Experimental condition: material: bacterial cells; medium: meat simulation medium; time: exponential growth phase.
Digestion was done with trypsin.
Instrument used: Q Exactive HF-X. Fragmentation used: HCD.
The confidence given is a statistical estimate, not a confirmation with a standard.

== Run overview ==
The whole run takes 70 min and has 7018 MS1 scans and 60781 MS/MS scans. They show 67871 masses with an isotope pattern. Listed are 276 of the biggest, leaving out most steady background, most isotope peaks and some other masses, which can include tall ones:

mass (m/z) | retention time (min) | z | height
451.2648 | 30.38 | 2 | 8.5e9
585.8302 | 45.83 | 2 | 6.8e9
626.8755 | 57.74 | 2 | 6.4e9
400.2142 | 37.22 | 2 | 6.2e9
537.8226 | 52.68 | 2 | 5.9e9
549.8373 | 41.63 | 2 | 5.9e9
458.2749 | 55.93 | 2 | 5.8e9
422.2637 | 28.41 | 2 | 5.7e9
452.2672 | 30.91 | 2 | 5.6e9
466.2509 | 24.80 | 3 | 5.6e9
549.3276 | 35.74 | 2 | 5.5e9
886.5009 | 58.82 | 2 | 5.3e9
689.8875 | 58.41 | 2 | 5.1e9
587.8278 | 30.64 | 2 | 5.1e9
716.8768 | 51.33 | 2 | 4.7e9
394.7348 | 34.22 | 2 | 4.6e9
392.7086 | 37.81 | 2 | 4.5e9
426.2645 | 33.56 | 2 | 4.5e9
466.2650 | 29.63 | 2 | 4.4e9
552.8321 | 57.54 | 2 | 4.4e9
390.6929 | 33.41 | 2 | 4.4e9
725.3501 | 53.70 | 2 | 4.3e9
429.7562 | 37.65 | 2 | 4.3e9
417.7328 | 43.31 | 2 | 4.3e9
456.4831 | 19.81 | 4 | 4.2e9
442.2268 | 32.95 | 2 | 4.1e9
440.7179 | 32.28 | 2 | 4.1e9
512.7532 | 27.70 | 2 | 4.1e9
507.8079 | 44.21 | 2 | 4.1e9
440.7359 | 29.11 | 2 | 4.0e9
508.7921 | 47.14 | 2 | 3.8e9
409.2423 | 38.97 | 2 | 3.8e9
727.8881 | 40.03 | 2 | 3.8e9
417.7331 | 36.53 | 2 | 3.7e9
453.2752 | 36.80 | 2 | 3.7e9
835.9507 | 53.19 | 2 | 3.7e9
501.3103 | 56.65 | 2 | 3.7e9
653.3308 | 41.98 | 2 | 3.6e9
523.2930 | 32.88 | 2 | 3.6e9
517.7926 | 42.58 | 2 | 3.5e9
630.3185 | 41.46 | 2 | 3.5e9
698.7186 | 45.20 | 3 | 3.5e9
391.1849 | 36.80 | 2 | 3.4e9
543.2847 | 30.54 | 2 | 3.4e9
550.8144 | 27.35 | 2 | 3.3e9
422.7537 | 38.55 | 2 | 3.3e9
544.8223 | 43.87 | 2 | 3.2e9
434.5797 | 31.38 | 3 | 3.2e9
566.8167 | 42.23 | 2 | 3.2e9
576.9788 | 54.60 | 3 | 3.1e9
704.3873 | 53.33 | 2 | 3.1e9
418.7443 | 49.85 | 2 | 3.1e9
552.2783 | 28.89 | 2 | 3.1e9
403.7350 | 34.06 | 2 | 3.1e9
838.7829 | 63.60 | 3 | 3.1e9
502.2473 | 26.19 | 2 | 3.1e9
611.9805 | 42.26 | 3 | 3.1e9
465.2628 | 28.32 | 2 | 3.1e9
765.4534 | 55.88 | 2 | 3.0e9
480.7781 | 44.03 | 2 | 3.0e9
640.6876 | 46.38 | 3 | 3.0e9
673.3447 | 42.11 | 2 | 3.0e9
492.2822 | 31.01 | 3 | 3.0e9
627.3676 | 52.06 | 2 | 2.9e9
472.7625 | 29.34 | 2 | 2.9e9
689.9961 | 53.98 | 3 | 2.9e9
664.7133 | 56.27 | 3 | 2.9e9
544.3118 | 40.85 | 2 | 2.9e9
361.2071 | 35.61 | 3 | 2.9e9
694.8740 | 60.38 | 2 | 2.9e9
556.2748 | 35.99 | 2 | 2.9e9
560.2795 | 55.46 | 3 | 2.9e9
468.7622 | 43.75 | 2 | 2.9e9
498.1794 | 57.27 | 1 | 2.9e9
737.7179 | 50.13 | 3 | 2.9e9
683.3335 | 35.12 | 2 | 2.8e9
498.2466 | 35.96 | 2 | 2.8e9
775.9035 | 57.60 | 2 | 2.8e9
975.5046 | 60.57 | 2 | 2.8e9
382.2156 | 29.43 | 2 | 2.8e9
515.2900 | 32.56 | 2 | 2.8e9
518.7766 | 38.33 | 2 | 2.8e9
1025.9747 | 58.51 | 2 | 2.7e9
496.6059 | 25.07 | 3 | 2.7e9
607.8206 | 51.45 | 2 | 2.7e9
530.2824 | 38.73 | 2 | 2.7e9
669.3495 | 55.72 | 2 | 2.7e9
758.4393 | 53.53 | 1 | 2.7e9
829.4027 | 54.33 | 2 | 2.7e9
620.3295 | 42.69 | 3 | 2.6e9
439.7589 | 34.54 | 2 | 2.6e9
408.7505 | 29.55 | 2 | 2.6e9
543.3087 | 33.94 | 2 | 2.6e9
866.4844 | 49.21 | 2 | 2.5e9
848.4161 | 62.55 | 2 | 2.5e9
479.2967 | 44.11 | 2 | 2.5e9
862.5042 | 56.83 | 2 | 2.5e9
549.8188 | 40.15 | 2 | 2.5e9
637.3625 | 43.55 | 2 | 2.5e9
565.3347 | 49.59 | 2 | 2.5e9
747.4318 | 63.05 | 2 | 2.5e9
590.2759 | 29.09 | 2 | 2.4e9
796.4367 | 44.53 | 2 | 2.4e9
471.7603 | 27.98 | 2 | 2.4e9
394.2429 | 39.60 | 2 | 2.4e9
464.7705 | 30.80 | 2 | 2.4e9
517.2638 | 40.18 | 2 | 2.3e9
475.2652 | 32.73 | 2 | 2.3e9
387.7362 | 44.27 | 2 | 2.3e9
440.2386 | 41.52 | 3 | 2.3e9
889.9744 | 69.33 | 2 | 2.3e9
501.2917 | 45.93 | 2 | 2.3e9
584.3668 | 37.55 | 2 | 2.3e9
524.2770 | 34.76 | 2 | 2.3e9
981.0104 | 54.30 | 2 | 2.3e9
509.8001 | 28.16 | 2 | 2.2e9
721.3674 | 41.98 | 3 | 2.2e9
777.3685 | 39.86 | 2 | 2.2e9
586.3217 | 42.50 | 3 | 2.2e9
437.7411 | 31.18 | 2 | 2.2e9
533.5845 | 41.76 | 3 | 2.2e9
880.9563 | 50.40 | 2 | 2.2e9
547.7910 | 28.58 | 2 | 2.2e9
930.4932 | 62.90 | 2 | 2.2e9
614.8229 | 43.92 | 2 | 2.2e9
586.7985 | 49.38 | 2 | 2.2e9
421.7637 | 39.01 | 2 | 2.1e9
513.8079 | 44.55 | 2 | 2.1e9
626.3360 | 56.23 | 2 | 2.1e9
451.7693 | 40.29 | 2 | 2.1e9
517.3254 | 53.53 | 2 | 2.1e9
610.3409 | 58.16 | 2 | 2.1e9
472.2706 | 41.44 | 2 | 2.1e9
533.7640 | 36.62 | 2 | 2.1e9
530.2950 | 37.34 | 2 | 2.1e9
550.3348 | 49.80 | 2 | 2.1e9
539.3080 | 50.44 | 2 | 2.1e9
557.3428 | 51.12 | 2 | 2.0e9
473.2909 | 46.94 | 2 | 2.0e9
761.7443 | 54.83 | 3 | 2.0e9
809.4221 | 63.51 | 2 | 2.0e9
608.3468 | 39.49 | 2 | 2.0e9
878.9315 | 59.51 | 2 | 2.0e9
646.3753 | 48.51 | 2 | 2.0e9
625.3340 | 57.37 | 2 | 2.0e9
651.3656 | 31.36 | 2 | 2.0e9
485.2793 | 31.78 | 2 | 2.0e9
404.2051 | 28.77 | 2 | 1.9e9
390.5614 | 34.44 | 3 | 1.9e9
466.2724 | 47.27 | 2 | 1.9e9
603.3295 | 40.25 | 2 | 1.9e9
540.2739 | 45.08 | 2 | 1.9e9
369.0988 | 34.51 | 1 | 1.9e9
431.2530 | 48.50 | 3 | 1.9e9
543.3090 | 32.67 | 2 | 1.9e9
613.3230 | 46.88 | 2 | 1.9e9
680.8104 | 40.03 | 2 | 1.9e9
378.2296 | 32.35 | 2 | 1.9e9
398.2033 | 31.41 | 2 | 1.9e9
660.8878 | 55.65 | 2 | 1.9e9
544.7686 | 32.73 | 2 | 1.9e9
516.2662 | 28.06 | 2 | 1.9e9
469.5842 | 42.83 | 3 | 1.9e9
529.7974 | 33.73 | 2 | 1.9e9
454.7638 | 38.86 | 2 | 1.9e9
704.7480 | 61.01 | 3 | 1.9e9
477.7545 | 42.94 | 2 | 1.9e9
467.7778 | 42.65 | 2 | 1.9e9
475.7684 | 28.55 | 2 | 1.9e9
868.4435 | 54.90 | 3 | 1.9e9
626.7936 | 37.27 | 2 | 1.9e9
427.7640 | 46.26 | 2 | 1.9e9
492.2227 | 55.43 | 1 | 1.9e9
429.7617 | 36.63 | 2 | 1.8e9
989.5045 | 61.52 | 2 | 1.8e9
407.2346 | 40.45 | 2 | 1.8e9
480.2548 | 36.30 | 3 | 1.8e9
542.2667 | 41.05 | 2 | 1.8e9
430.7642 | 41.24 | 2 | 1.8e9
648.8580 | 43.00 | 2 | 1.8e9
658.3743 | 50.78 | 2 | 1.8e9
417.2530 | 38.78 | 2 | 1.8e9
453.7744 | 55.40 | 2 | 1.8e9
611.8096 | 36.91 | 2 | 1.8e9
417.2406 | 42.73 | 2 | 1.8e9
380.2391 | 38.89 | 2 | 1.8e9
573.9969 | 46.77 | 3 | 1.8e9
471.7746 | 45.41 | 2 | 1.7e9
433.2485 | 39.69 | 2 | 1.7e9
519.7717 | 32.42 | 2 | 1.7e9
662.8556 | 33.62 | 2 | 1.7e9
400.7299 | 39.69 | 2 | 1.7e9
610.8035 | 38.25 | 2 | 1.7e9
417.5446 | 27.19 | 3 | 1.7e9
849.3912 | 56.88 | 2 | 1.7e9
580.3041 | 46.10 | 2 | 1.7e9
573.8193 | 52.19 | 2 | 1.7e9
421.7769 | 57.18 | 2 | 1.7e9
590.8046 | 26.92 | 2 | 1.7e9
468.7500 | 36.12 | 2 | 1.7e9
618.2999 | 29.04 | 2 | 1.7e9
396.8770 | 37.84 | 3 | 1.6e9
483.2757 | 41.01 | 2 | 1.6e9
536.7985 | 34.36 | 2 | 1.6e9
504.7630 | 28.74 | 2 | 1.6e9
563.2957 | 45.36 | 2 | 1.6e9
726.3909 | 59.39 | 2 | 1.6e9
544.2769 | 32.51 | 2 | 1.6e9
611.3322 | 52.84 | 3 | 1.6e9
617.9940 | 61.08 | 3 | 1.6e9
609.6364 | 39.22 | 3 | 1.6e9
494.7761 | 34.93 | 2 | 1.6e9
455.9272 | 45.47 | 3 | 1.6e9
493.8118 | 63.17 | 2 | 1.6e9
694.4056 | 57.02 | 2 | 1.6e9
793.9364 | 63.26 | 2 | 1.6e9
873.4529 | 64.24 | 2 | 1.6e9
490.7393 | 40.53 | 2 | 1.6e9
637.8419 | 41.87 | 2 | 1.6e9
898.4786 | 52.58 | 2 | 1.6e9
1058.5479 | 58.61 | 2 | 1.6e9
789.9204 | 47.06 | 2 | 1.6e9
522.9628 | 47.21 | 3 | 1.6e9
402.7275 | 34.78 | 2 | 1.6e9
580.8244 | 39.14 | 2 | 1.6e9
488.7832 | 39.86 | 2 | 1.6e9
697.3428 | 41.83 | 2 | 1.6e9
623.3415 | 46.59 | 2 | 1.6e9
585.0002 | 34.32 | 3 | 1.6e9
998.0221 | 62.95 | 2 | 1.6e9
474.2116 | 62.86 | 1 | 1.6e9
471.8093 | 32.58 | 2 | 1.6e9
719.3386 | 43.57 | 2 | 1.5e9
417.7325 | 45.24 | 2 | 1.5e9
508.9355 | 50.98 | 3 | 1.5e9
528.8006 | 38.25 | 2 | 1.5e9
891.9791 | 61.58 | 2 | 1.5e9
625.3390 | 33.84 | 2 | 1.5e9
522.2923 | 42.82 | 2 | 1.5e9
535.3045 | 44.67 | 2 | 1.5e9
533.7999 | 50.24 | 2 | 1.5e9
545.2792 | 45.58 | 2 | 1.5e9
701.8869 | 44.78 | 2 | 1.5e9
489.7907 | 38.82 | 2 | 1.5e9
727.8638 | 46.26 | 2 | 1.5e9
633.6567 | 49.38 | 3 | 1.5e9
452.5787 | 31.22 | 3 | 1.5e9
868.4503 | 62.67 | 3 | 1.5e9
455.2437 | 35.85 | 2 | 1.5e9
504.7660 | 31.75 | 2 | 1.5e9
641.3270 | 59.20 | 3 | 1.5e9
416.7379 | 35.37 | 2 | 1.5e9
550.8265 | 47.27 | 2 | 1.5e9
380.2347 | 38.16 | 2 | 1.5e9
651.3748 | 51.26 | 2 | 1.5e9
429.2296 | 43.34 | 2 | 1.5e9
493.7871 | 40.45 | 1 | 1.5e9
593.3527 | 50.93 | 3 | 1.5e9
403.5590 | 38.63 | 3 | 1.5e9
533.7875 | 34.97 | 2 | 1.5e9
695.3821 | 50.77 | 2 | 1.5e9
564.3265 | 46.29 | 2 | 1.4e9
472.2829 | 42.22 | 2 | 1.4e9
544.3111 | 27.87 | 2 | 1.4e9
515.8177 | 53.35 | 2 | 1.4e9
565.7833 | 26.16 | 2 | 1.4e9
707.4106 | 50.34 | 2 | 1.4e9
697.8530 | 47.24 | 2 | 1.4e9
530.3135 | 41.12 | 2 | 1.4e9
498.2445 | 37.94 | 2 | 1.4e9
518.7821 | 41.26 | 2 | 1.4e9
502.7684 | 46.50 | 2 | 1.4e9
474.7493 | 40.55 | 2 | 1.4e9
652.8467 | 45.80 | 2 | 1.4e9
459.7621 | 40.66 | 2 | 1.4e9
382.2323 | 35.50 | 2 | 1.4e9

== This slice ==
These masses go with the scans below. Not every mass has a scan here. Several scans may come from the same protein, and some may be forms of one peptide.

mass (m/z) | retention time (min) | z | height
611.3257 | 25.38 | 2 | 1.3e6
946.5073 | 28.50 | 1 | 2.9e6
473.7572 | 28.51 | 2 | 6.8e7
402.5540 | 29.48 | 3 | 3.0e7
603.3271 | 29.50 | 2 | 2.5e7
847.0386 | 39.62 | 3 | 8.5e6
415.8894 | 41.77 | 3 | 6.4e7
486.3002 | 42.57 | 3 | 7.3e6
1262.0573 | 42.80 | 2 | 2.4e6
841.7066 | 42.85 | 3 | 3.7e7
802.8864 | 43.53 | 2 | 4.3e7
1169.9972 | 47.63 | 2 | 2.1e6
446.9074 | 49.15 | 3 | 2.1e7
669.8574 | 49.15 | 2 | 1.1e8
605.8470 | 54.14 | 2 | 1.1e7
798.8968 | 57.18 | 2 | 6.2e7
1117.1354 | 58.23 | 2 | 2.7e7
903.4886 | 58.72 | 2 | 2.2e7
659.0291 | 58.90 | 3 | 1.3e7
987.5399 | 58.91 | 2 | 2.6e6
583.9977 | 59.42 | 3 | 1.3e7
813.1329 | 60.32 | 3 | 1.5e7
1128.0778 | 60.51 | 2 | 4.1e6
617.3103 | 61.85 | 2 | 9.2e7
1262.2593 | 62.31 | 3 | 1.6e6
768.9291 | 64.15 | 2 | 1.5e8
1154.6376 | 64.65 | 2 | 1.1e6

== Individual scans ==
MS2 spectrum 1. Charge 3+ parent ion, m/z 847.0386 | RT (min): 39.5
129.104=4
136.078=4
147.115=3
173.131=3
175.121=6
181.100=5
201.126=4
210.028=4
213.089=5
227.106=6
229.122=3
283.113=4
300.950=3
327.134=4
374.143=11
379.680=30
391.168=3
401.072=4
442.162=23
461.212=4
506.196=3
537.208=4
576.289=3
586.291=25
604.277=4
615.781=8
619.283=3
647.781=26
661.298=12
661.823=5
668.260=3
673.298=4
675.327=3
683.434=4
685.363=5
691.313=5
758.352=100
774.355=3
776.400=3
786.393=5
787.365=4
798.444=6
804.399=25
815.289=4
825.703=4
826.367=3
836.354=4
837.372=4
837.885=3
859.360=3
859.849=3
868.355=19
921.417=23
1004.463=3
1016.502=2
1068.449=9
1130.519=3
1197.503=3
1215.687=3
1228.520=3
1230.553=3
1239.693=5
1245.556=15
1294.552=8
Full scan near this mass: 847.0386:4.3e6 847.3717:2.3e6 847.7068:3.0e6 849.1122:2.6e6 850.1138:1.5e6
Rank 1: GKDFQDLPDNDPEM(ox)YPGGENER
Certainty: high, 99%
Protein: Alanine--tRNA ligase (alaS, A0AB35G0M1)
Fragment annotation:
758.352: y7
379.680: y7^2
647.781: y11^2
804.399: b7
921.417: y8
442.162: internal-PDND
868.355: y15^2
1245.556: b11
661.298: y6
374.143: internal-PEM(ox)
1068.449: y9
1294.552: y11
615.781: y11-CH4SO^2
227.106: internal-PE
175.121: y1
691.313: b6
786.393: b7-H2O
213.089: internal-PD
787.365: b7-NH3
461.212: y8^2
201.126: internal-DL-CO
604.277: y5
836.354: y15-CH4SO^2
537.208: internal-PEM(ox)Y
825.703: precursor-CH4SO^3
136.078: imm(Y)
327.134: internal-PDN
673.298: b6-H2O
576.289: b5
859.849: y15-NH3^2
391.168: internal-DFQ
506.196: internal-DFQD
668.260: internal-PDNDPE
1230.553: y11-CH4SO
776.400: a7
1228.520: b11-NH3
1197.503: y10
229.122: internal-DL
859.360: y15-H2O^2
1130.519: b10

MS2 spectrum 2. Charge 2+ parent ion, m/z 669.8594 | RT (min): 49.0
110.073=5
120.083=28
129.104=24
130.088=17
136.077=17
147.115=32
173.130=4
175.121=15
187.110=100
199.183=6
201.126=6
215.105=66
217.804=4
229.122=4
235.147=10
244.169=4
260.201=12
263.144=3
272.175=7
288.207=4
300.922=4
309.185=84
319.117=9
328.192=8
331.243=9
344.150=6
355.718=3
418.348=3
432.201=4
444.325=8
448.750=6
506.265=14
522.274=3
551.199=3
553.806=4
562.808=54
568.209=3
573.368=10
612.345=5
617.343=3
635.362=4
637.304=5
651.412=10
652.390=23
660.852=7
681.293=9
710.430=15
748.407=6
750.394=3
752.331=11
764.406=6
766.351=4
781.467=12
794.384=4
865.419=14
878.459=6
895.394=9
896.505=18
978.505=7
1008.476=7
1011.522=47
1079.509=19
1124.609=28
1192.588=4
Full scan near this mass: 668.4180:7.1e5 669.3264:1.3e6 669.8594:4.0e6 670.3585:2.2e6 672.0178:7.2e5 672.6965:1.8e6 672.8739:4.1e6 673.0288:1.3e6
Rank 1: DVLDDAHELALK
Certainty: high, 99%
Protein: Arginine--tRNA ligase (argS, A0ABS7V4N9)
Fragment annotation:
187.110: a2
215.105: b2
562.808: y10^2
1011.522: y9
147.115: y1
1124.609: y10
129.104: y1-H2O
1079.509: b10
130.088: y1-NH3
710.430: y6
506.265: y9^2
260.201: y2
781.467: y7
573.368: y5
895.394: b8
444.325: y4
328.192: b3
1008.476: b9
660.852: precursor-H2O^2
448.750: y8^2
344.150: internal-LDD
201.126: internal-LD-CO
612.345: y11^2
110.073: imm(H)
229.122: internal-LD
553.806: y10-H2O^2
766.351: b7
355.718: y6^2

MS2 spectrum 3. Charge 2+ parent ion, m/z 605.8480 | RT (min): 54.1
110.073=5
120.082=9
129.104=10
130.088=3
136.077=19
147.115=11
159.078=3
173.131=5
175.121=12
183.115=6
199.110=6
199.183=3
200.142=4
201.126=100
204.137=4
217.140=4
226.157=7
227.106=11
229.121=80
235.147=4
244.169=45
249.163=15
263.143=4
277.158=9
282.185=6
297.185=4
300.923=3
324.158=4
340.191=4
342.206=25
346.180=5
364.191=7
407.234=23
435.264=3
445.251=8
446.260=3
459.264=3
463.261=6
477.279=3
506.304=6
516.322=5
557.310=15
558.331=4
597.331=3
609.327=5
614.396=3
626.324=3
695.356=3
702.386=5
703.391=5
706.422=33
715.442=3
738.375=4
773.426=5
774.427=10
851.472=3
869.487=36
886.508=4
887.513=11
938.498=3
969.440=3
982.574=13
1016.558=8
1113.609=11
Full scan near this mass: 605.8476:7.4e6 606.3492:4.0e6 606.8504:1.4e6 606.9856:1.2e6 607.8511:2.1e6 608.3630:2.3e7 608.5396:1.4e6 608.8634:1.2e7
Rank 1: DLLYVTVYPK
Certainty: high, 99%
Protein: Alanine--tRNA ligase (alaS, A0AB35G0M1)
Fragment annotation:
201.126: a2
229.121: b2
244.169: y2
869.487: y7
706.422: y6
342.206: b3
407.234: y3
136.077: imm(Y)
249.163: internal-LY-CO
982.574: y8
147.115: y1
129.104: y1-H2O
277.158: internal-LY
226.157: y2-H2O
364.191: internal-YVT
506.304: y4
463.261: internal-YVTV
346.180: internal-YVT-H2O
263.143: internal-YV
235.147: internal-YV-CO
597.331: precursor-NH3^2
130.088: y1-NH3
851.472: y7-H2O
477.279: internal-LYVT

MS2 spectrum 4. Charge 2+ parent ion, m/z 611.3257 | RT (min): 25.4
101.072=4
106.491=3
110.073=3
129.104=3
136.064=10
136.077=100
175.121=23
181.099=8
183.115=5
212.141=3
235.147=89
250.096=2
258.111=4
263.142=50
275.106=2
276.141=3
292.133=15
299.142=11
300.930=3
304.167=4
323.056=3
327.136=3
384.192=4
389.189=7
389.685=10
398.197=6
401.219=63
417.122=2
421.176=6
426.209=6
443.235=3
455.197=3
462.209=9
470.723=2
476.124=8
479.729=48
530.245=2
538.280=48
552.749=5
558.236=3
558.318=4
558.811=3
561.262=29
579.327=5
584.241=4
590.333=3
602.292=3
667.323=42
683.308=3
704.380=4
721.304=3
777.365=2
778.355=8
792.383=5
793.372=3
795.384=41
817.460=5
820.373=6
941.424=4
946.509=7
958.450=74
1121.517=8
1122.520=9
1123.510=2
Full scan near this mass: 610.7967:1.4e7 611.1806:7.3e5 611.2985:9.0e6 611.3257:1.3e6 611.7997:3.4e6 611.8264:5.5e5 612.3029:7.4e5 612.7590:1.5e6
Rank 1: M(ox)KELNSSQIR
Certainty: fairly high, 90%
Protein: Alanine--tRNA ligase (alaS, A0AB35G0M1)
Fragment annotation:
175.121: y1
946.509: y8
579.327: precursor-CH4SO^2
817.460: y7
704.380: y6
101.072: imm(Q)
212.141: b2-CH4SO
590.333: y5
276.141: b2
Likely interfering peptide: VYYQEHPER, 2+, precursor 610.80. Ions: b2 263.142, y2 304.167, y3 401.219, b3 426.209, y4 538.280, y5 667.323, b5 683.308, y6 795.384, b6 820.373, y7 958.450, y8 1121.517

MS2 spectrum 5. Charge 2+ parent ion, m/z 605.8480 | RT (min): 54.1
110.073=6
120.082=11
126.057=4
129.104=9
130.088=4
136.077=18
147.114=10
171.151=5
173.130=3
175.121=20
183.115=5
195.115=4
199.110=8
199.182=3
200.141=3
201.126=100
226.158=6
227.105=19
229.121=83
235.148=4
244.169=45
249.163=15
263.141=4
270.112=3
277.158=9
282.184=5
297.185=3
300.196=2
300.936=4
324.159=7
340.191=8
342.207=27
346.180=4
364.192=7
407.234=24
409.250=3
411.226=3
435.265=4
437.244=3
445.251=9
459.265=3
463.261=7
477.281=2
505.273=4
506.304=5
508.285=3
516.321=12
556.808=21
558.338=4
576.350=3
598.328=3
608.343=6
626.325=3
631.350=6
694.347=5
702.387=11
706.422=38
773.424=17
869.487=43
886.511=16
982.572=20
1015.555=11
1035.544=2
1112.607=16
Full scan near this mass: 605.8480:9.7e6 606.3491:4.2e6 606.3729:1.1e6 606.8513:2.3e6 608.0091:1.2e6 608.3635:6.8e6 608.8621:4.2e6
Same precursor as scan 3 and at about the same time. Recurring here: scan 3's b3, y1, y2, y3, y4, y6, y7 and y8.
Rank 1: DLLYVTVYPK
Certainty: high, 99%
Protein: Alanine--tRNA ligase (alaS, A0AB35G0M1)
Fragment annotation:
201.126: a2
229.121: b2
244.169: y2
869.487: y7
706.422: y6
342.207: b3
407.234: y3
982.572: y8
136.077: imm(Y)
249.163: internal-LY-CO
147.114: y1
277.158: internal-LY
129.104: y1-H2O
463.261: internal-YVTV
364.192: internal-YVT
226.158: y2-H2O
282.184: internal-VTV-H2O
506.304: y4
130.088: y1-NH3
346.180: internal-YVT-H2O
263.141: internal-YV
235.148: internal-YV-CO
505.273: b4
300.196: internal-VTV

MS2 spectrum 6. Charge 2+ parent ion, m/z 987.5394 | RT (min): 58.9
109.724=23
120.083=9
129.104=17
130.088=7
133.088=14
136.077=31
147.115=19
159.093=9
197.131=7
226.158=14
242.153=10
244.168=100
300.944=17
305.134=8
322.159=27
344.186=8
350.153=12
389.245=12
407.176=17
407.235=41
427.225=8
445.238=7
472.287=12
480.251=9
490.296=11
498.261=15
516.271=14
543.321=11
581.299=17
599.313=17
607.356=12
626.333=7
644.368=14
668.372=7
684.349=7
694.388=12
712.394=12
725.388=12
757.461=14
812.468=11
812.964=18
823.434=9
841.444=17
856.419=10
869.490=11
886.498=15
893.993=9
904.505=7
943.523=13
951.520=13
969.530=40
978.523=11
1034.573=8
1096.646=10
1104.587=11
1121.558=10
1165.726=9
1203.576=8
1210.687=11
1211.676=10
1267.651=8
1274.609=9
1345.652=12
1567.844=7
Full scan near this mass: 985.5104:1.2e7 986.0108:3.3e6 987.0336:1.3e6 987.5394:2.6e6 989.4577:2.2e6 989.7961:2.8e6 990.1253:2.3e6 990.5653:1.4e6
Rank 1: WYGLDKDLLYVTVYPK at M+1
Certainty: high, 99%
Protein: Alanine--tRNA ligase (alaS, A0AB35G0M1)
Fragment annotation:
244.168: y2
407.235: y3
136.077: imm(Y)
322.159: a2
147.115: y1
812.964: y14^2 13C
129.104: y1-H2O
407.176: b3
226.158: y2-H2O
350.153: b2
725.388: b12-H2O^2
607.356: y5
869.490: y7
1210.687: y10
978.523: precursor-NH3^2
1104.587: b9
812.468: y14^2
159.093: imm(W)
893.993: y15^2
1267.651: b10
130.088: y1-NH3

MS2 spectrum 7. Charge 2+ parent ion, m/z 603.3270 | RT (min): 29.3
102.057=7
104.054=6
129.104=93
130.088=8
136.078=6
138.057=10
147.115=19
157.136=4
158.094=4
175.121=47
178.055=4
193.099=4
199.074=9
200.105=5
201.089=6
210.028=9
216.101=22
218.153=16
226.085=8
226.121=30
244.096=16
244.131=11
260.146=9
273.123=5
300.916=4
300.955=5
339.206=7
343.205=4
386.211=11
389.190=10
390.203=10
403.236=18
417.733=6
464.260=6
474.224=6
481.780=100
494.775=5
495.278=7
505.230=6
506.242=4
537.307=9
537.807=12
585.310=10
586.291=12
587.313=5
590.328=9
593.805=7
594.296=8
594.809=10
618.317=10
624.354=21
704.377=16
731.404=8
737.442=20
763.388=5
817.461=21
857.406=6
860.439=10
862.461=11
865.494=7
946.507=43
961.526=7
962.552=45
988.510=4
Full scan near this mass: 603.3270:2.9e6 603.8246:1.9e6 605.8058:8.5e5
Relative to scan 4, this peptide measures about 16.00 Da lighter. Recurring here: that scan's y1, y5, y6, y7 and y8. Moved by the same mass: that scan's b2 to 260.146.
Rank 1: MKELNSSQIR
Certainty: high, 99%
Protein: Alanine--tRNA ligase (alaS, A0AB35G0M1)
Fragment annotation:
175.121: y1
946.507: y8
817.461: y7
704.377: y6
537.807: y9^2
594.809: precursor-NH3^2
389.190: b3
260.146: b2
590.328: y5
102.057: imm(E)
104.054: imm(M)
158.094: y1-NH3
Likely interfering peptide: TDKELIDGDAK, 2+, precursor 602.81. Ions: y1 147.115, y2 218.153, y4 390.203, b4 474.224, y5 505.230, b5 587.313, y6 618.317, y7 731.404

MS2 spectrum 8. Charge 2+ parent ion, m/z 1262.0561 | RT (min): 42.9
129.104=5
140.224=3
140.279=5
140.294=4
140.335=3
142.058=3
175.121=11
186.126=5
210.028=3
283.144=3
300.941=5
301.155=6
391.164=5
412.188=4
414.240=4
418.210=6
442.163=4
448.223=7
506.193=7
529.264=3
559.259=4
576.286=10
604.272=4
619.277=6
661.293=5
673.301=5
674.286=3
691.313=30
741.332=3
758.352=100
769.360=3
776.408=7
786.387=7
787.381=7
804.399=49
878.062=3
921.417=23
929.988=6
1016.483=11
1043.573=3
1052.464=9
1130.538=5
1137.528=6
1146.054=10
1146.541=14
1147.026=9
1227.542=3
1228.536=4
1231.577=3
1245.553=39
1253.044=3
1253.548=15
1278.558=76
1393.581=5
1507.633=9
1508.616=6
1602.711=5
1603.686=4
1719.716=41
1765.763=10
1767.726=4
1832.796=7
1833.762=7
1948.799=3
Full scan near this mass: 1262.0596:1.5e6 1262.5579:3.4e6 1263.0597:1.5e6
Relative to scan 1, the neutral mass is about 16.00 Da lighter. Recurring here: scan 1's b7, b10, b11, y1, y5, y6, y7 and y8. Shifted by that mass: that scan's y9 to 1052.464, y11 to 1278.558.
Rank 1: GKDFQDLPDNDPEMYPGGENER
Certainty: high, 99%
Protein: Alanine--tRNA ligase (alaS, A0AB35G0M1)
Fragment annotation:
758.352: y7
1278.558: y11
804.399: b7
1719.716: y15
1245.553: b11
691.313: b6
921.417: y8
1253.548: precursor-NH3^2
1016.483: b9
175.121: y1
1765.763: b15
576.286: b5
1507.633: y13
1052.464: y9
506.193: internal-DFQD
776.408: a7
787.381: b7-NH3
448.223: b4
1832.796: y16
786.387: b7-H2O
301.155: b3
418.210: y3
661.293: y6
673.301: b6-H2O
1130.538: b10
1602.711: b14
1393.581: y12
391.164: internal-DFQ
186.126: b2
1228.536: b11-NH3
442.163: internal-PDND
604.272: y5
559.259: b5-NH3
741.332: y7-NH3
1253.044: precursor-H2O^2
674.286: b6-NH3
283.144: b3-H2O
1227.542: b11-H2O

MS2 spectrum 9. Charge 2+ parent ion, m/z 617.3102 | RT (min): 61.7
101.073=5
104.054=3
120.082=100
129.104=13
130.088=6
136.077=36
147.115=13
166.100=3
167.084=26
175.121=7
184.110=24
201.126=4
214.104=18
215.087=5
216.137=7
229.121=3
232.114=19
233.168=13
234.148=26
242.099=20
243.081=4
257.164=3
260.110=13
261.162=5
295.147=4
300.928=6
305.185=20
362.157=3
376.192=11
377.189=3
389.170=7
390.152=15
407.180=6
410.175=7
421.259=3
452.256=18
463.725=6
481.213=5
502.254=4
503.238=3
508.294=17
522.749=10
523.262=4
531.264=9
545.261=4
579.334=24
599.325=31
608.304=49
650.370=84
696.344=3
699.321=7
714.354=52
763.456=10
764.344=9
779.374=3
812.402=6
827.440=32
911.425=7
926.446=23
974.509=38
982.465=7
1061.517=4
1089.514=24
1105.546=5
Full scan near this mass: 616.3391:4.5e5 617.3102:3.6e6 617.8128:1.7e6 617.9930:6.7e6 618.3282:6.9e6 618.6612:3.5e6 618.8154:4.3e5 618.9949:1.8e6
Rank 1: QMFLDFFASK
Certainty: high, 99%
Protein: Alanine--tRNA ligase (alaS, A0AB35G0M1)
Fragment annotation:
120.082: imm(F)
714.354: y6
608.304: precursor-H2O^2
974.509: y8
827.440: y7
599.325: y5
234.148: y2
305.185: y3
242.099: b2-H2O
232.114: a2
452.256: y4
390.152: b3-NH3
260.110: b2
233.168: internal-FL-CO
129.104: y1-H2O
147.115: y1
376.192: internal-FLD
389.170: b3-H2O
216.137: y2-H2O
982.465: b8-H2O
410.175: internal-DFF
911.425: b7-H2O
130.088: y1-NH3
407.180: b3
101.073: a1
1105.546: y9
481.213: internal-DFFA
261.162: internal-FL
243.081: b2-NH3
523.262: internal-FLDF
201.126: internal-LD-CO
502.254: b4-H2O
295.147: internal-FF
104.054: imm(M)
696.344: y6-H2O
229.121: internal-LD
503.238: b4-NH3
Likely interfering peptide: FGLDHEINYIAASFVR, 3+, precursor 617.99. Ions: y1 175.121, y3 421.259, y4 508.294, y5 579.334, y6 650.370, b6 699.321, y7 763.456, b7 812.402, b8 926.446, b9 1089.514

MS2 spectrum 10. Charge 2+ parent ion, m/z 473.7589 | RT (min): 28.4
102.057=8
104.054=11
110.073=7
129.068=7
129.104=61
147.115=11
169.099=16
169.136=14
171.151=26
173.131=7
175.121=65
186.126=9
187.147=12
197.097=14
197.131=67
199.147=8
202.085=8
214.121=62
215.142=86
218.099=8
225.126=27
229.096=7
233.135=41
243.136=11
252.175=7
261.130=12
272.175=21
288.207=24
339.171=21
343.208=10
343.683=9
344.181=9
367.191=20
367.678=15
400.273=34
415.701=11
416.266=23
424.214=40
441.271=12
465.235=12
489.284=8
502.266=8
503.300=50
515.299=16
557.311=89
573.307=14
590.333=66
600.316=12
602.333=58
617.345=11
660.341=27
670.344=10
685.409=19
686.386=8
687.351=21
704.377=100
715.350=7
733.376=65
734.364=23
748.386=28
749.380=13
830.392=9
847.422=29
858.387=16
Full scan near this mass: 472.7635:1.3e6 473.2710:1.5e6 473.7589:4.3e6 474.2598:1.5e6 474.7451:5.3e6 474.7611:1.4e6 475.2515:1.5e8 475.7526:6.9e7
Against scan 7, this peptide measures about 259.14 Da lighter. Recurring here: that scan's y1, y5 and y6.
Rank 1: ELNSSQIR
Certainty: high, 99%
Protein: Alanine--tRNA ligase (alaS, A0AB35G0M1)
Fragment annotation:
704.377: y6
215.142: a2
590.333: y5
175.121: y1
503.300: y4
225.126: b2-H2O
288.207: y2
416.266: y3
339.171: b3-H2O
687.351: y6-NH3
573.307: y5-NH3
243.136: b2
343.683: y6-H2O^2
344.181: y6-NH3^2
102.057: a1

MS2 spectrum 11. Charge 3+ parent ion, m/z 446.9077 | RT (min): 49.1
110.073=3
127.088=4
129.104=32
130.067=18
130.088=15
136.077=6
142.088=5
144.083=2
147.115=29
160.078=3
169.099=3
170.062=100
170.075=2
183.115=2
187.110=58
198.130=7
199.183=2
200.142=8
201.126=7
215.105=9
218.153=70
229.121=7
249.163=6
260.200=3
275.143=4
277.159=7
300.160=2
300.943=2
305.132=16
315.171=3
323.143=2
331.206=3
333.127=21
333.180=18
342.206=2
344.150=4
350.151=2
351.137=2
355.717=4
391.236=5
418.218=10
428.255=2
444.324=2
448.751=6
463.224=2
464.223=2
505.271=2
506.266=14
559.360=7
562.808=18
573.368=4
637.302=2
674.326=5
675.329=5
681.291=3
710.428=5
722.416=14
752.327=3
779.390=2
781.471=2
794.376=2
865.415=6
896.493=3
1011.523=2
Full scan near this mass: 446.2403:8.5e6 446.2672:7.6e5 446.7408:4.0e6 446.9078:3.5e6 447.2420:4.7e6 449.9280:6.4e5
Same neutral mass as scan 2, at another charge and at about the same time. The peaks in common include that scan's y5, y6, y6^2, y7, y8^2, y9, y9^2 and y10^2.
Rank 1: DVLDDAHELALK
Certainty: high, 99%
Protein: Arginine--tRNA ligase (argS, A0ABS7V4N9)
Fragment annotation:
187.110: a2
129.104: y1-H2O
147.115: y1
562.808: y10^2
130.088: y1-NH3
506.266: y9^2
215.105: b2
448.751: y8^2
391.236: y7^2
710.428: y6
355.717: y6^2
344.150: internal-LDD
573.368: y5
896.493: y8
260.200: y2
110.073: imm(H)
1011.523: y9
444.324: y4
781.471: y7

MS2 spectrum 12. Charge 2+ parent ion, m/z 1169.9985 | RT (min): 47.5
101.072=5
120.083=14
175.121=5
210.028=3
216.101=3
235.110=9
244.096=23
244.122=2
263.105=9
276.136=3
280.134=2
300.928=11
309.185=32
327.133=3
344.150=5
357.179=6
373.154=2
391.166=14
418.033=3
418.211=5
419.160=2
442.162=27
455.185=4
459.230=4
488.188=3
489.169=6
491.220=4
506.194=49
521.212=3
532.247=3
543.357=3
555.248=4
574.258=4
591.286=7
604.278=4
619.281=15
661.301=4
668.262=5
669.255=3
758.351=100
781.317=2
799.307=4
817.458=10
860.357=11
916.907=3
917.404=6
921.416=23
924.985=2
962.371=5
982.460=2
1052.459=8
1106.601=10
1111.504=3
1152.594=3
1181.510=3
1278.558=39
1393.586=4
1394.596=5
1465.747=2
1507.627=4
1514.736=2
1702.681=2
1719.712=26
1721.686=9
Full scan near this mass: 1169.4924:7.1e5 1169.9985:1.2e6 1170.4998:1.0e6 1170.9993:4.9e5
Rank 1: DFQDLPDNDPEMYPGGENER at M+1
Certainty: high, 99%
Protein: Alanine--tRNA ligase (alaS, A0AB35G0M1)
Fragment annotation:
758.351: y7
506.194: b4
1278.558: y11
442.162: internal-PDND
1719.712: y15
921.416: y8
244.096: internal-QD
619.281: b5
120.083: imm(F)
391.166: b3
860.357: y15^2
263.105: b2
235.110: a2
1052.459: y9
591.286: a5
489.169: b4-NH3
917.404: y16^2 13C
357.179: internal-QDL
101.072: imm(Q)
668.262: internal-PDNDPE
175.121: y1
418.211: y3
1394.596: y12 13C
1393.586: y12
604.278: y5
661.301: y6
1507.627: y13
488.188: b4-H2O
276.136: internal-FQ
916.907: y16^2
1181.510: y10
327.133: internal-PDN
521.212: internal-PEMY
216.101: internal-QD-CO
373.154: b3-H2O
1702.681: y15-NH3

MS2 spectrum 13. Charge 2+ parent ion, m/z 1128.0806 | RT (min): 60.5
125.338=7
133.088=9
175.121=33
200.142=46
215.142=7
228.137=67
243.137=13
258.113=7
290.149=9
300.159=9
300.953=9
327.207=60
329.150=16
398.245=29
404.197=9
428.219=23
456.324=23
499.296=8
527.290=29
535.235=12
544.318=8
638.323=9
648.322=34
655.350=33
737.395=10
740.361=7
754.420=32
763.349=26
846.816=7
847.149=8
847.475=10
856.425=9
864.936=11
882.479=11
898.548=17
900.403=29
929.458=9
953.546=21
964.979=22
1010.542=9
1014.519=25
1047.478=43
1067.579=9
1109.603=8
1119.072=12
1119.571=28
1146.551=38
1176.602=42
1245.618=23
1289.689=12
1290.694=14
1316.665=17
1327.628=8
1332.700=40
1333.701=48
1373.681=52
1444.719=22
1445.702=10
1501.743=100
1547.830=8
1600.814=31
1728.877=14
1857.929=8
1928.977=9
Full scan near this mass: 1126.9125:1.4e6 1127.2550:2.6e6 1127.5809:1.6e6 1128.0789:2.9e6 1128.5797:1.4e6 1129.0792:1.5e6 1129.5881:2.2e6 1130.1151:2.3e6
Rank 1: NIVAEQVGAGAVVFHDLMNDR
Certainty: high, 99%
Protein: Arginine--tRNA ligase (argS, A0ABS7V4N9)
Fragment annotation:
1501.743: y14
228.137: b2
327.207: b3
1373.681: y12
200.142: a2
1047.478: y8
1146.551: y9
648.322: y5
655.350: b6
175.121: y1
754.420: b7
1600.814: y15
398.245: b4
527.290: b5
900.403: y7
1119.571: precursor-NH3^2
763.349: y6
1014.519: y19^2
428.219: internal-VAEQ
1245.618: y10
1444.719: y13
964.979: y18^2
1316.665: y11
329.150: internal-AEQ
1728.877: y16
535.235: y4
1119.072: precursor-H2O^2
864.936: y16^2
882.479: b9
737.395: b7-NH3
404.197: y3
290.149: y2
929.458: y17^2
1010.542: b11
300.159: internal-VAE
638.323: b6-NH3
856.425: y16-NH3^2
499.296: a5
1857.929: y17
1109.603: b12
258.113: internal-EQ

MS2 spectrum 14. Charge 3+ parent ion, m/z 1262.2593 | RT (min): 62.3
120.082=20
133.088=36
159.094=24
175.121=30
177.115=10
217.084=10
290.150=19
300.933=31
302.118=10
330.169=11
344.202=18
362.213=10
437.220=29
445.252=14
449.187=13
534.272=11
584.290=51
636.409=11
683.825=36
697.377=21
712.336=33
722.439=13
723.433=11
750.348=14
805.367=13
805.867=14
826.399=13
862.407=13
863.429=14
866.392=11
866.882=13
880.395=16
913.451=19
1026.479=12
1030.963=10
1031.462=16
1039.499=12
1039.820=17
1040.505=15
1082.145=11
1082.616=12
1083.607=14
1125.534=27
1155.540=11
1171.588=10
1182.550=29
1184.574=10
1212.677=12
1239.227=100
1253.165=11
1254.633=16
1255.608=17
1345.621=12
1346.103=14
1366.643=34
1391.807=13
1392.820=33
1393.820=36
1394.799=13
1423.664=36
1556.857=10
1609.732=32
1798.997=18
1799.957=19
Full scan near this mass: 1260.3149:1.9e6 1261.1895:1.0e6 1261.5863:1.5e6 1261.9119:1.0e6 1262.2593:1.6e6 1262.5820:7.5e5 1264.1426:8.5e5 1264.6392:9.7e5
Rank 1: TDIPEGHIYEVEDNFWDIGEGPSGPDSEIFFDR at M+2
Certainty: fairly high, 90%
Protein: Alanine--tRNA ligase (alaS, A0AB35G0M1)
Fragment annotation:
584.290: y4
1423.664: y13
683.825: y12^2
1366.643: y12
712.336: y13^2
1609.732: y15
175.121: y1
1182.550: y10
437.220: y3
1125.534: y9
159.094: imm(W)
697.377: y5
120.082: imm(F)
913.451: y7
290.150: y2
880.395: b15^2
1031.462: b17^2 13C
805.867: y15^2 13C
863.429: b8
750.348: b7
805.367: y15^2
449.187: internal-FWD
534.272: internal-PEGHI
1155.540: b10
330.169: b3
1030.963: b17^2
217.084: b2
302.118: internal-WD

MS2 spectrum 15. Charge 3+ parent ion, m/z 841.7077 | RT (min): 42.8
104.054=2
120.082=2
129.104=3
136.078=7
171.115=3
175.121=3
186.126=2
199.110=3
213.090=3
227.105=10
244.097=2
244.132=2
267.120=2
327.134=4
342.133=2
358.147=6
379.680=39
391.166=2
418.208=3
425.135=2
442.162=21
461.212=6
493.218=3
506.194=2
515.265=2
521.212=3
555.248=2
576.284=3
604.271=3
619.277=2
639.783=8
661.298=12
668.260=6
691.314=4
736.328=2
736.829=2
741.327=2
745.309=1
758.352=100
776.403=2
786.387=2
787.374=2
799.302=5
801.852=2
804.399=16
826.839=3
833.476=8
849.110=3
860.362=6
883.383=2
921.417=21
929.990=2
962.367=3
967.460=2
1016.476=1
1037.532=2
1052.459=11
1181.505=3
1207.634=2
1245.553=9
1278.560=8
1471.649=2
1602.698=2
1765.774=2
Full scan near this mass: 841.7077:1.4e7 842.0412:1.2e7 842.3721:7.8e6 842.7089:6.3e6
Same neutral mass as scan 8, at another charge and at about the same time. The peaks in common include scan 8's y1, y3, y5, y6, y7, y8, y9 and y11.
Rank 1: GKDFQDLPDNDPEMYPGGENER
Certainty: high, 99%
Protein: Alanine--tRNA ligase (alaS, A0AB35G0M1)
Fragment annotation:
758.352: y7
379.680: y7^2
442.162: internal-PDND
921.417: y8
804.399: b7
661.298: y6
1052.459: y9
227.105: internal-PE
1245.553: b11
639.783: y11^2
1278.560: y11
136.078: imm(Y)
461.212: y8^2
358.147: internal-PEM
668.260: internal-PDNDPE
860.362: y15^2
691.314: b6
327.134: internal-PDN
175.121: y1
521.212: internal-PEMY
604.271: y5
1181.505: y10
213.090: internal-PD
576.284: b5
199.110: internal-PE-CO
418.208: y3
104.054: imm(M)
786.387: b7-H2O
506.194: internal-DFQD
787.374: b7-NH3
1471.649: b13
120.082: imm(F)
736.829: b13^2 13C
736.328: b13^2
741.327: y7-NH3
391.166: internal-DFQ
1602.698: b14
883.383: b15^2
186.126: b2
1765.774: b15
801.852: b14^2
776.403: a7
244.097: internal-QD
342.133: internal-DPE
244.132: internal-KD
745.309: y13-H2O^2
1016.476: b9

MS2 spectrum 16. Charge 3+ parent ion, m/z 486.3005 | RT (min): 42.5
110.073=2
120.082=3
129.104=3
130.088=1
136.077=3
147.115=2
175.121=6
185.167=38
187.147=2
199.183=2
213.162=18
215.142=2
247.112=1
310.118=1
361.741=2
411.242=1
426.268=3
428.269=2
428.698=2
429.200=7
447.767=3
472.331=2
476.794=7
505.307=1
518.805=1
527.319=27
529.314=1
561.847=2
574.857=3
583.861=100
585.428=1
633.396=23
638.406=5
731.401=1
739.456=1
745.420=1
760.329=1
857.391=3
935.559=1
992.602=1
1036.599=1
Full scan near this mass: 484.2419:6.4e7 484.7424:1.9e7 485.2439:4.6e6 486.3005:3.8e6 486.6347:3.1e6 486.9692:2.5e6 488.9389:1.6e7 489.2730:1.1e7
Rank 1: unidentified

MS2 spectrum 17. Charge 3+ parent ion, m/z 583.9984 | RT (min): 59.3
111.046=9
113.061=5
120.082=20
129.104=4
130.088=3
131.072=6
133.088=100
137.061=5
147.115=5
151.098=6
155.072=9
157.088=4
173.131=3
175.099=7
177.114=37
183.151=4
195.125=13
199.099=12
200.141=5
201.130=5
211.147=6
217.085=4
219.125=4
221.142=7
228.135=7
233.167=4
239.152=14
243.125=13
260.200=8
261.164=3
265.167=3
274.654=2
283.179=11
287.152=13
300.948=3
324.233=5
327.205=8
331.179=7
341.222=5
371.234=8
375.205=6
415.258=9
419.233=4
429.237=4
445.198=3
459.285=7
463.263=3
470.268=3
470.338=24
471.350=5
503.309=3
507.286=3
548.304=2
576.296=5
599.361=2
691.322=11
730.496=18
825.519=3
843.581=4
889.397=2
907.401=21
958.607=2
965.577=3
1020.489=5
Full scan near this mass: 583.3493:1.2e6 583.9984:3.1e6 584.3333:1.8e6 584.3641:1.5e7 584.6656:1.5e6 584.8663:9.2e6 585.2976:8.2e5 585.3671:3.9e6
Rank 1: GRTNFDTDLFLPIIK
Certainty: high, 99%
Protein: Alanine--tRNA ligase (alaS, A0AB35G0M1)
Fragment annotation:
470.338: y4
907.401: b8
120.082: imm(F)
730.496: y6
691.322: b6
260.200: y2
324.233: internal-LPI
576.296: b5
1020.489: b9
147.115: y1
843.581: y7
129.104: y1-H2O
445.198: b8-H2O^2
130.088: y1-NH3
889.397: b8-H2O
548.304: a5
958.607: y8

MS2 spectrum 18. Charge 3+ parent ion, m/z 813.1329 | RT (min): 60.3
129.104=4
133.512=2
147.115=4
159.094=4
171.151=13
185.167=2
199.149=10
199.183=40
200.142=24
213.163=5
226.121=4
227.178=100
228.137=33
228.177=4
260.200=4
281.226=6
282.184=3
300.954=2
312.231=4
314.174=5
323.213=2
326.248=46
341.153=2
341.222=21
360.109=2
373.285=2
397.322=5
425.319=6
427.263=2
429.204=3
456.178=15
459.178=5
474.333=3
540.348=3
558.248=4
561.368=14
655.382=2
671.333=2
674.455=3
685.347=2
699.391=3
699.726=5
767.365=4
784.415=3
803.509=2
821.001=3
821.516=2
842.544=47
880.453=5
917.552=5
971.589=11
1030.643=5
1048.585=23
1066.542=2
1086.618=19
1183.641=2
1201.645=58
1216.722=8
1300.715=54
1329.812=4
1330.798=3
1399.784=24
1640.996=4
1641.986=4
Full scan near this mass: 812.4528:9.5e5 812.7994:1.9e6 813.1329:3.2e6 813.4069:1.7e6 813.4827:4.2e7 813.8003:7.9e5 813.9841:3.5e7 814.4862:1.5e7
Rank 1: NLIPQDDPTLLWINSGVATLKK at M+1
Certainty: fairly high, 90%
Protein: Alanine--tRNA ligase (alaS, A0AB35G0M1)
Fragment annotation:
228.137: b2
200.142: a2
1048.585: y19^2
341.222: b3
1216.722: y11
917.552: y9
699.726: y19^3 13C
1030.643: y10
147.115: y1
159.094: imm(W)
1641.986: y15 13C
1329.812: y12
1640.996: y15
129.104: y1-H2O
699.391: y19^3
821.001: y15^2
323.213: b3-H2O
803.509: y8

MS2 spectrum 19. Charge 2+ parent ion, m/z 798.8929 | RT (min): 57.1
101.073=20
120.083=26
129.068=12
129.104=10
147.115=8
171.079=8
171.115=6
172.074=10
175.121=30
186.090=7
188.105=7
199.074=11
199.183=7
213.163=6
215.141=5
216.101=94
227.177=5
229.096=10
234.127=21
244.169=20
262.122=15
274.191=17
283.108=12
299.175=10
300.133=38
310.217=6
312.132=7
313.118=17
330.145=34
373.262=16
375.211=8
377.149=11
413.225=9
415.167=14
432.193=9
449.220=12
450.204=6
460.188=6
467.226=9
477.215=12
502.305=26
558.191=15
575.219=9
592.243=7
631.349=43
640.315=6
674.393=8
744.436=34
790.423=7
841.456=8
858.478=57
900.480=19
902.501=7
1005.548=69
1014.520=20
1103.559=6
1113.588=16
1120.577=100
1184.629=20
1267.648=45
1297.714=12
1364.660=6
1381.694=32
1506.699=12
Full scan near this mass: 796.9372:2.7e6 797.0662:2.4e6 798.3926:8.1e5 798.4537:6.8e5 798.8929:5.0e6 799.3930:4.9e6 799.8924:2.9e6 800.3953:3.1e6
Rank 1: TNNFDFNLEEVVR
Certainty: fairly high, 90%
Protein: Arginine--tRNA ligase (argS, A0ABS7V4N9)
Fragment annotation:
1120.577: y9
216.101: b2
1005.548: y8
858.478: y7
1267.648: y10
631.349: y5
330.145: b3
744.436: y6
1381.694: y11
175.121: y1
120.083: imm(F)
502.305: y4
234.127: internal-NF-CO
313.118: b3-NH3
274.191: y2
373.262: y3
262.122: internal-NF
449.220: a4
477.215: b4
377.149: internal-NFD
199.074: b2-NH3
229.096: internal-NN
575.219: b5-NH3
841.456: y7-NH3
312.132: b3-H2O
592.243: b5
188.105: a2
1364.660: y11-NH3
1103.559: y9-NH3
460.188: b4-NH3

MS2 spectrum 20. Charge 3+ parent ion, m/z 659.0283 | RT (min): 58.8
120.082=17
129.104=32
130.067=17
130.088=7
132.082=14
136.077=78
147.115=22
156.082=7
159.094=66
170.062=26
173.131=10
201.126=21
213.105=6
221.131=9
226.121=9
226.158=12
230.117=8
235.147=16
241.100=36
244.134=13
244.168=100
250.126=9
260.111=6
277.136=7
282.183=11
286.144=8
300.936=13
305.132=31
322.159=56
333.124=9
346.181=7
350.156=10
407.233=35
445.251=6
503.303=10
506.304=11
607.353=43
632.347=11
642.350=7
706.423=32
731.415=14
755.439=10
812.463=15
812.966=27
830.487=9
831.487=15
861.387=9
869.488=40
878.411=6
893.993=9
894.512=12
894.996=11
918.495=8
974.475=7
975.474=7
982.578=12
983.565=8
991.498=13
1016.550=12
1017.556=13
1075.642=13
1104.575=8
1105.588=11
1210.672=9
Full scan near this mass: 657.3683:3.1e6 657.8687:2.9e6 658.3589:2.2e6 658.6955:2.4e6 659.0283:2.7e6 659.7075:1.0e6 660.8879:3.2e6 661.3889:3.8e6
Rank 1: WYGLDKDLLYVTVYPK at M+2
Certainty: high, 99%
Protein: Alanine--tRNA ligase (alaS, A0AB35G0M1)
Fragment annotation:
244.168: y2
136.077: imm(Y)
159.094: imm(W)
322.159: a2
607.353: y5
869.488: y7
407.233: y3
706.423: y6
129.104: y1-H2O
812.966: y14^2 13C
147.115: y1
201.126: internal-VT
812.463: y14^2
244.134: internal-DK
991.498: b8
982.578: y8
226.158: y2-H2O
506.304: y4
173.131: internal-VT-CO
350.156: b2
861.387: b7-NH3
893.993: y15^2
1210.672: y10
1104.575: b9
286.144: internal-GLD
130.088: y1-NH3
975.474: b8-NH3 13C
974.475: b8-NH3
878.411: b7

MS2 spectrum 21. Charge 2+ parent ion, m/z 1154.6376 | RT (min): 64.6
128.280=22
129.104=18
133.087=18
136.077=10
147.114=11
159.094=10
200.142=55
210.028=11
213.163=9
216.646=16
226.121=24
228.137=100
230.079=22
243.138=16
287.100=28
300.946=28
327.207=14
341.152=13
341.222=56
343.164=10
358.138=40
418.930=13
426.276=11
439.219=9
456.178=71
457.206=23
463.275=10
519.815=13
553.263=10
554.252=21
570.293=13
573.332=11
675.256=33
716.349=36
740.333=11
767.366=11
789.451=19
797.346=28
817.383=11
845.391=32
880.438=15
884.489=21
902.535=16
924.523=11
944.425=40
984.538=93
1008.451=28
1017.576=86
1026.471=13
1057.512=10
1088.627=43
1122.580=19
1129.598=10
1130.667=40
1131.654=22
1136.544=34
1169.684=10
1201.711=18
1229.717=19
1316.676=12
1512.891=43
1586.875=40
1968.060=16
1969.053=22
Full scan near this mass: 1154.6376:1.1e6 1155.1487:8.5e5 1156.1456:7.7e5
Rank 1: NLIPQDDPTLLWINSGVATLK
Certainty: fairly high, 90%
Protein: Alanine--tRNA ligase (alaS, A0AB35G0M1)
Fragment annotation:
228.137: b2
984.538: y18^2
456.178: internal-PQDD
341.222: b3
200.142: a2
1512.891: y14
1088.627: y10
1969.053: y18 13C
789.451: y8
129.104: y1-H2O
1201.711: y11
902.535: y9
1968.060: y18
147.114: y1
159.094: imm(W)

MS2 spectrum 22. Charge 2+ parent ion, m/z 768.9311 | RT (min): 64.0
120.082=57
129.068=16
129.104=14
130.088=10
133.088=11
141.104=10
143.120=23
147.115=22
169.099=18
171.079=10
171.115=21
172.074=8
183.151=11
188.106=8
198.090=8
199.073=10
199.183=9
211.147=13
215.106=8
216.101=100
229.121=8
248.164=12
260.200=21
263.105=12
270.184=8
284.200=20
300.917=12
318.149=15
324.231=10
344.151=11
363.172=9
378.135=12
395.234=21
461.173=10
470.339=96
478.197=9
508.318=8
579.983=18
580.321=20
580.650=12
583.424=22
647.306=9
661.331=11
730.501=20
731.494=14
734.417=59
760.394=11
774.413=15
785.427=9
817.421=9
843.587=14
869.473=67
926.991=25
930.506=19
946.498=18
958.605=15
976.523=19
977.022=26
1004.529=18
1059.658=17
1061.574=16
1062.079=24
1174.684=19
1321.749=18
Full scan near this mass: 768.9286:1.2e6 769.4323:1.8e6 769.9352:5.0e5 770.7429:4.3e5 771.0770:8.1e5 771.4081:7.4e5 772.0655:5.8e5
Against scan 17, the neutral mass is about 213.13 Da lighter. Recurring here: scan 17's y1, y2, y4, y6, y7 and y8. Shifted by that mass: that scan's b5 to 363.172 (b3 here), b6 to 478.197 (b4 here).
Rank 1: TNFDTDLFLPIIK
Certainty: high, 99%
Protein: Alanine--tRNA ligase (alaS, A0AB35G0M1)
Fragment annotation:
216.101: b2
470.339: y4
120.082: imm(F)
147.115: y1
583.424: y5
260.200: y2
730.501: y6
1174.684: y10
1321.749: y11
1059.658: y9
958.605: y8
129.104: y1-H2O
843.587: y7
461.173: b4-NH3
199.073: b2-NH3
324.231: internal-LPI
130.088: y1-NH3
363.172: b3
478.197: b4
198.090: b2-H2O
188.106: a2

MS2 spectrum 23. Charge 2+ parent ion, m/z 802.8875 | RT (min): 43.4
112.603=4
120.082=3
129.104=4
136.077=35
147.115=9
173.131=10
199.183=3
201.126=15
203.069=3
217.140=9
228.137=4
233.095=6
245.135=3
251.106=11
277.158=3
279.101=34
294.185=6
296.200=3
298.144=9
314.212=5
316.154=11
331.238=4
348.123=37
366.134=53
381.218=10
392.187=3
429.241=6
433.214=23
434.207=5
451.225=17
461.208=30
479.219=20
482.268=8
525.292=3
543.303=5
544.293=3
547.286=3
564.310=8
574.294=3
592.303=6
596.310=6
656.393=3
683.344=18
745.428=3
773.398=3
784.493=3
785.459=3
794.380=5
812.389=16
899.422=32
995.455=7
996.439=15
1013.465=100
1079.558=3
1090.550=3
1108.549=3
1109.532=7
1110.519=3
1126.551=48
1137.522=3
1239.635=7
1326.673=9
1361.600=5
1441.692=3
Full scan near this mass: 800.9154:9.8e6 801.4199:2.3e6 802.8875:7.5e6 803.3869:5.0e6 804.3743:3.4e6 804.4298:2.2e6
Rank 1: YDSLINSESNTSFK
Certainty: high, 99%
Protein: Alanine--tRNA ligase (alaS, A0AB35G0M1)
Fragment annotation:
1013.465: y9
366.134: b3
1126.551: y10
348.123: b3-H2O
136.077: imm(Y)
279.101: b2
899.422: y8
461.208: b4-H2O
479.219: b4
683.344: y6
451.225: a4
812.389: y7
996.439: y9-NH3
201.126: internal-SL
316.154: internal-DSL
251.106: a2
381.218: y3
173.131: internal-SL-CO
298.144: internal-DSL-H2O
1326.673: y12
147.115: y1
564.310: a5
482.268: y4
1109.532: y10-NH3
995.455: y9-H2O
1239.635: y11
429.241: internal-DSLI
294.185: y2
592.303: b5
596.310: y5
314.212: internal-SLI
794.380: y7-H2O
129.104: y1-H2O
228.137: internal-IN
1441.692: y13
120.082: imm(F)
1108.549: y10-H2O
574.294: b5-H2O
296.200: internal-SLI-H2O
203.069: internal-DS
277.158: y2-NH3

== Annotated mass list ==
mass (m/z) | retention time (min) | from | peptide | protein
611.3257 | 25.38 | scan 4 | M(ox)KELNSSQIR | alaS
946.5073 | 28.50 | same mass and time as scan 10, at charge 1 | ELNSSQIR | alaS
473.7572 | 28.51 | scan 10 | ELNSSQIR | alaS
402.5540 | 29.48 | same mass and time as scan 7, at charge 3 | MKELNSSQIR | alaS
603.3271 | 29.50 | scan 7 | MKELNSSQIR | alaS
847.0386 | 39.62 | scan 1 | GKDFQDLPDNDPEM(ox)YPGGENER | alaS
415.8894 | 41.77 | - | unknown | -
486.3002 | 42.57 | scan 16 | unknown | -
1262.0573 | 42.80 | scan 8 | GKDFQDLPDNDPEMYPGGENER | alaS
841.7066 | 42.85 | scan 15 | GKDFQDLPDNDPEMYPGGENER | alaS
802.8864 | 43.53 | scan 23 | YDSLINSESNTSFK | alaS
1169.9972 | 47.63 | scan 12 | DFQDLPDNDPEMYPGGENER at M+1 | alaS
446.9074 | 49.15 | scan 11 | DVLDDAHELALK | argS
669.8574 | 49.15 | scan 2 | DVLDDAHELALK | argS
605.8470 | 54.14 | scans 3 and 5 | DLLYVTVYPK | alaS
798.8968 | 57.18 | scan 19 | TNNFDFNLEEVVR | argS
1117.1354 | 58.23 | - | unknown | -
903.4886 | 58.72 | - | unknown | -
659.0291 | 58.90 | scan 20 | WYGLDKDLLYVTVYPK at M+2 | alaS
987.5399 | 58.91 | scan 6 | WYGLDKDLLYVTVYPK at M+1 | alaS
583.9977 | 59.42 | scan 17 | GRTNFDTDLFLPIIK | alaS
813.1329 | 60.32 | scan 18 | NLIPQDDPTLLWINSGVATLKK at M+1 | alaS
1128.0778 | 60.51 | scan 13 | NIVAEQVGAGAVVFHDLMNDR | argS
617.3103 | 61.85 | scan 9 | QMFLDFFASK | alaS
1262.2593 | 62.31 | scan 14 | TDIPEGHIYEVEDNFWDIGEGPSGPDSEIFFDR at M+2 | alaS
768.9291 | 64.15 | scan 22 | TNFDTDLFLPIIK | alaS
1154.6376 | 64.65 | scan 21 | NLIPQDDPTLLWINSGVATLK | alaS

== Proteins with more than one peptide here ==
- Scans 1, 3, 4, 5, 6, 7, 8, 9, 10, 12, 14, 15, 17, 18, 20, 21, 22 and 23: 13 peptides of Alanine--tRNA ligase (alaS, A0AB35G0M1). These scans cover residues 1-20, 29-50, 117-132, 144-198, 246-260 and 271-284 of its 893 residues.
- Scans 2, 11, 13 and 19: 3 peptides of Arginine--tRNA ligase (argS, A0ABS7V4N9). These scans cover residues 385-396 and 409-442 of its 563 residues.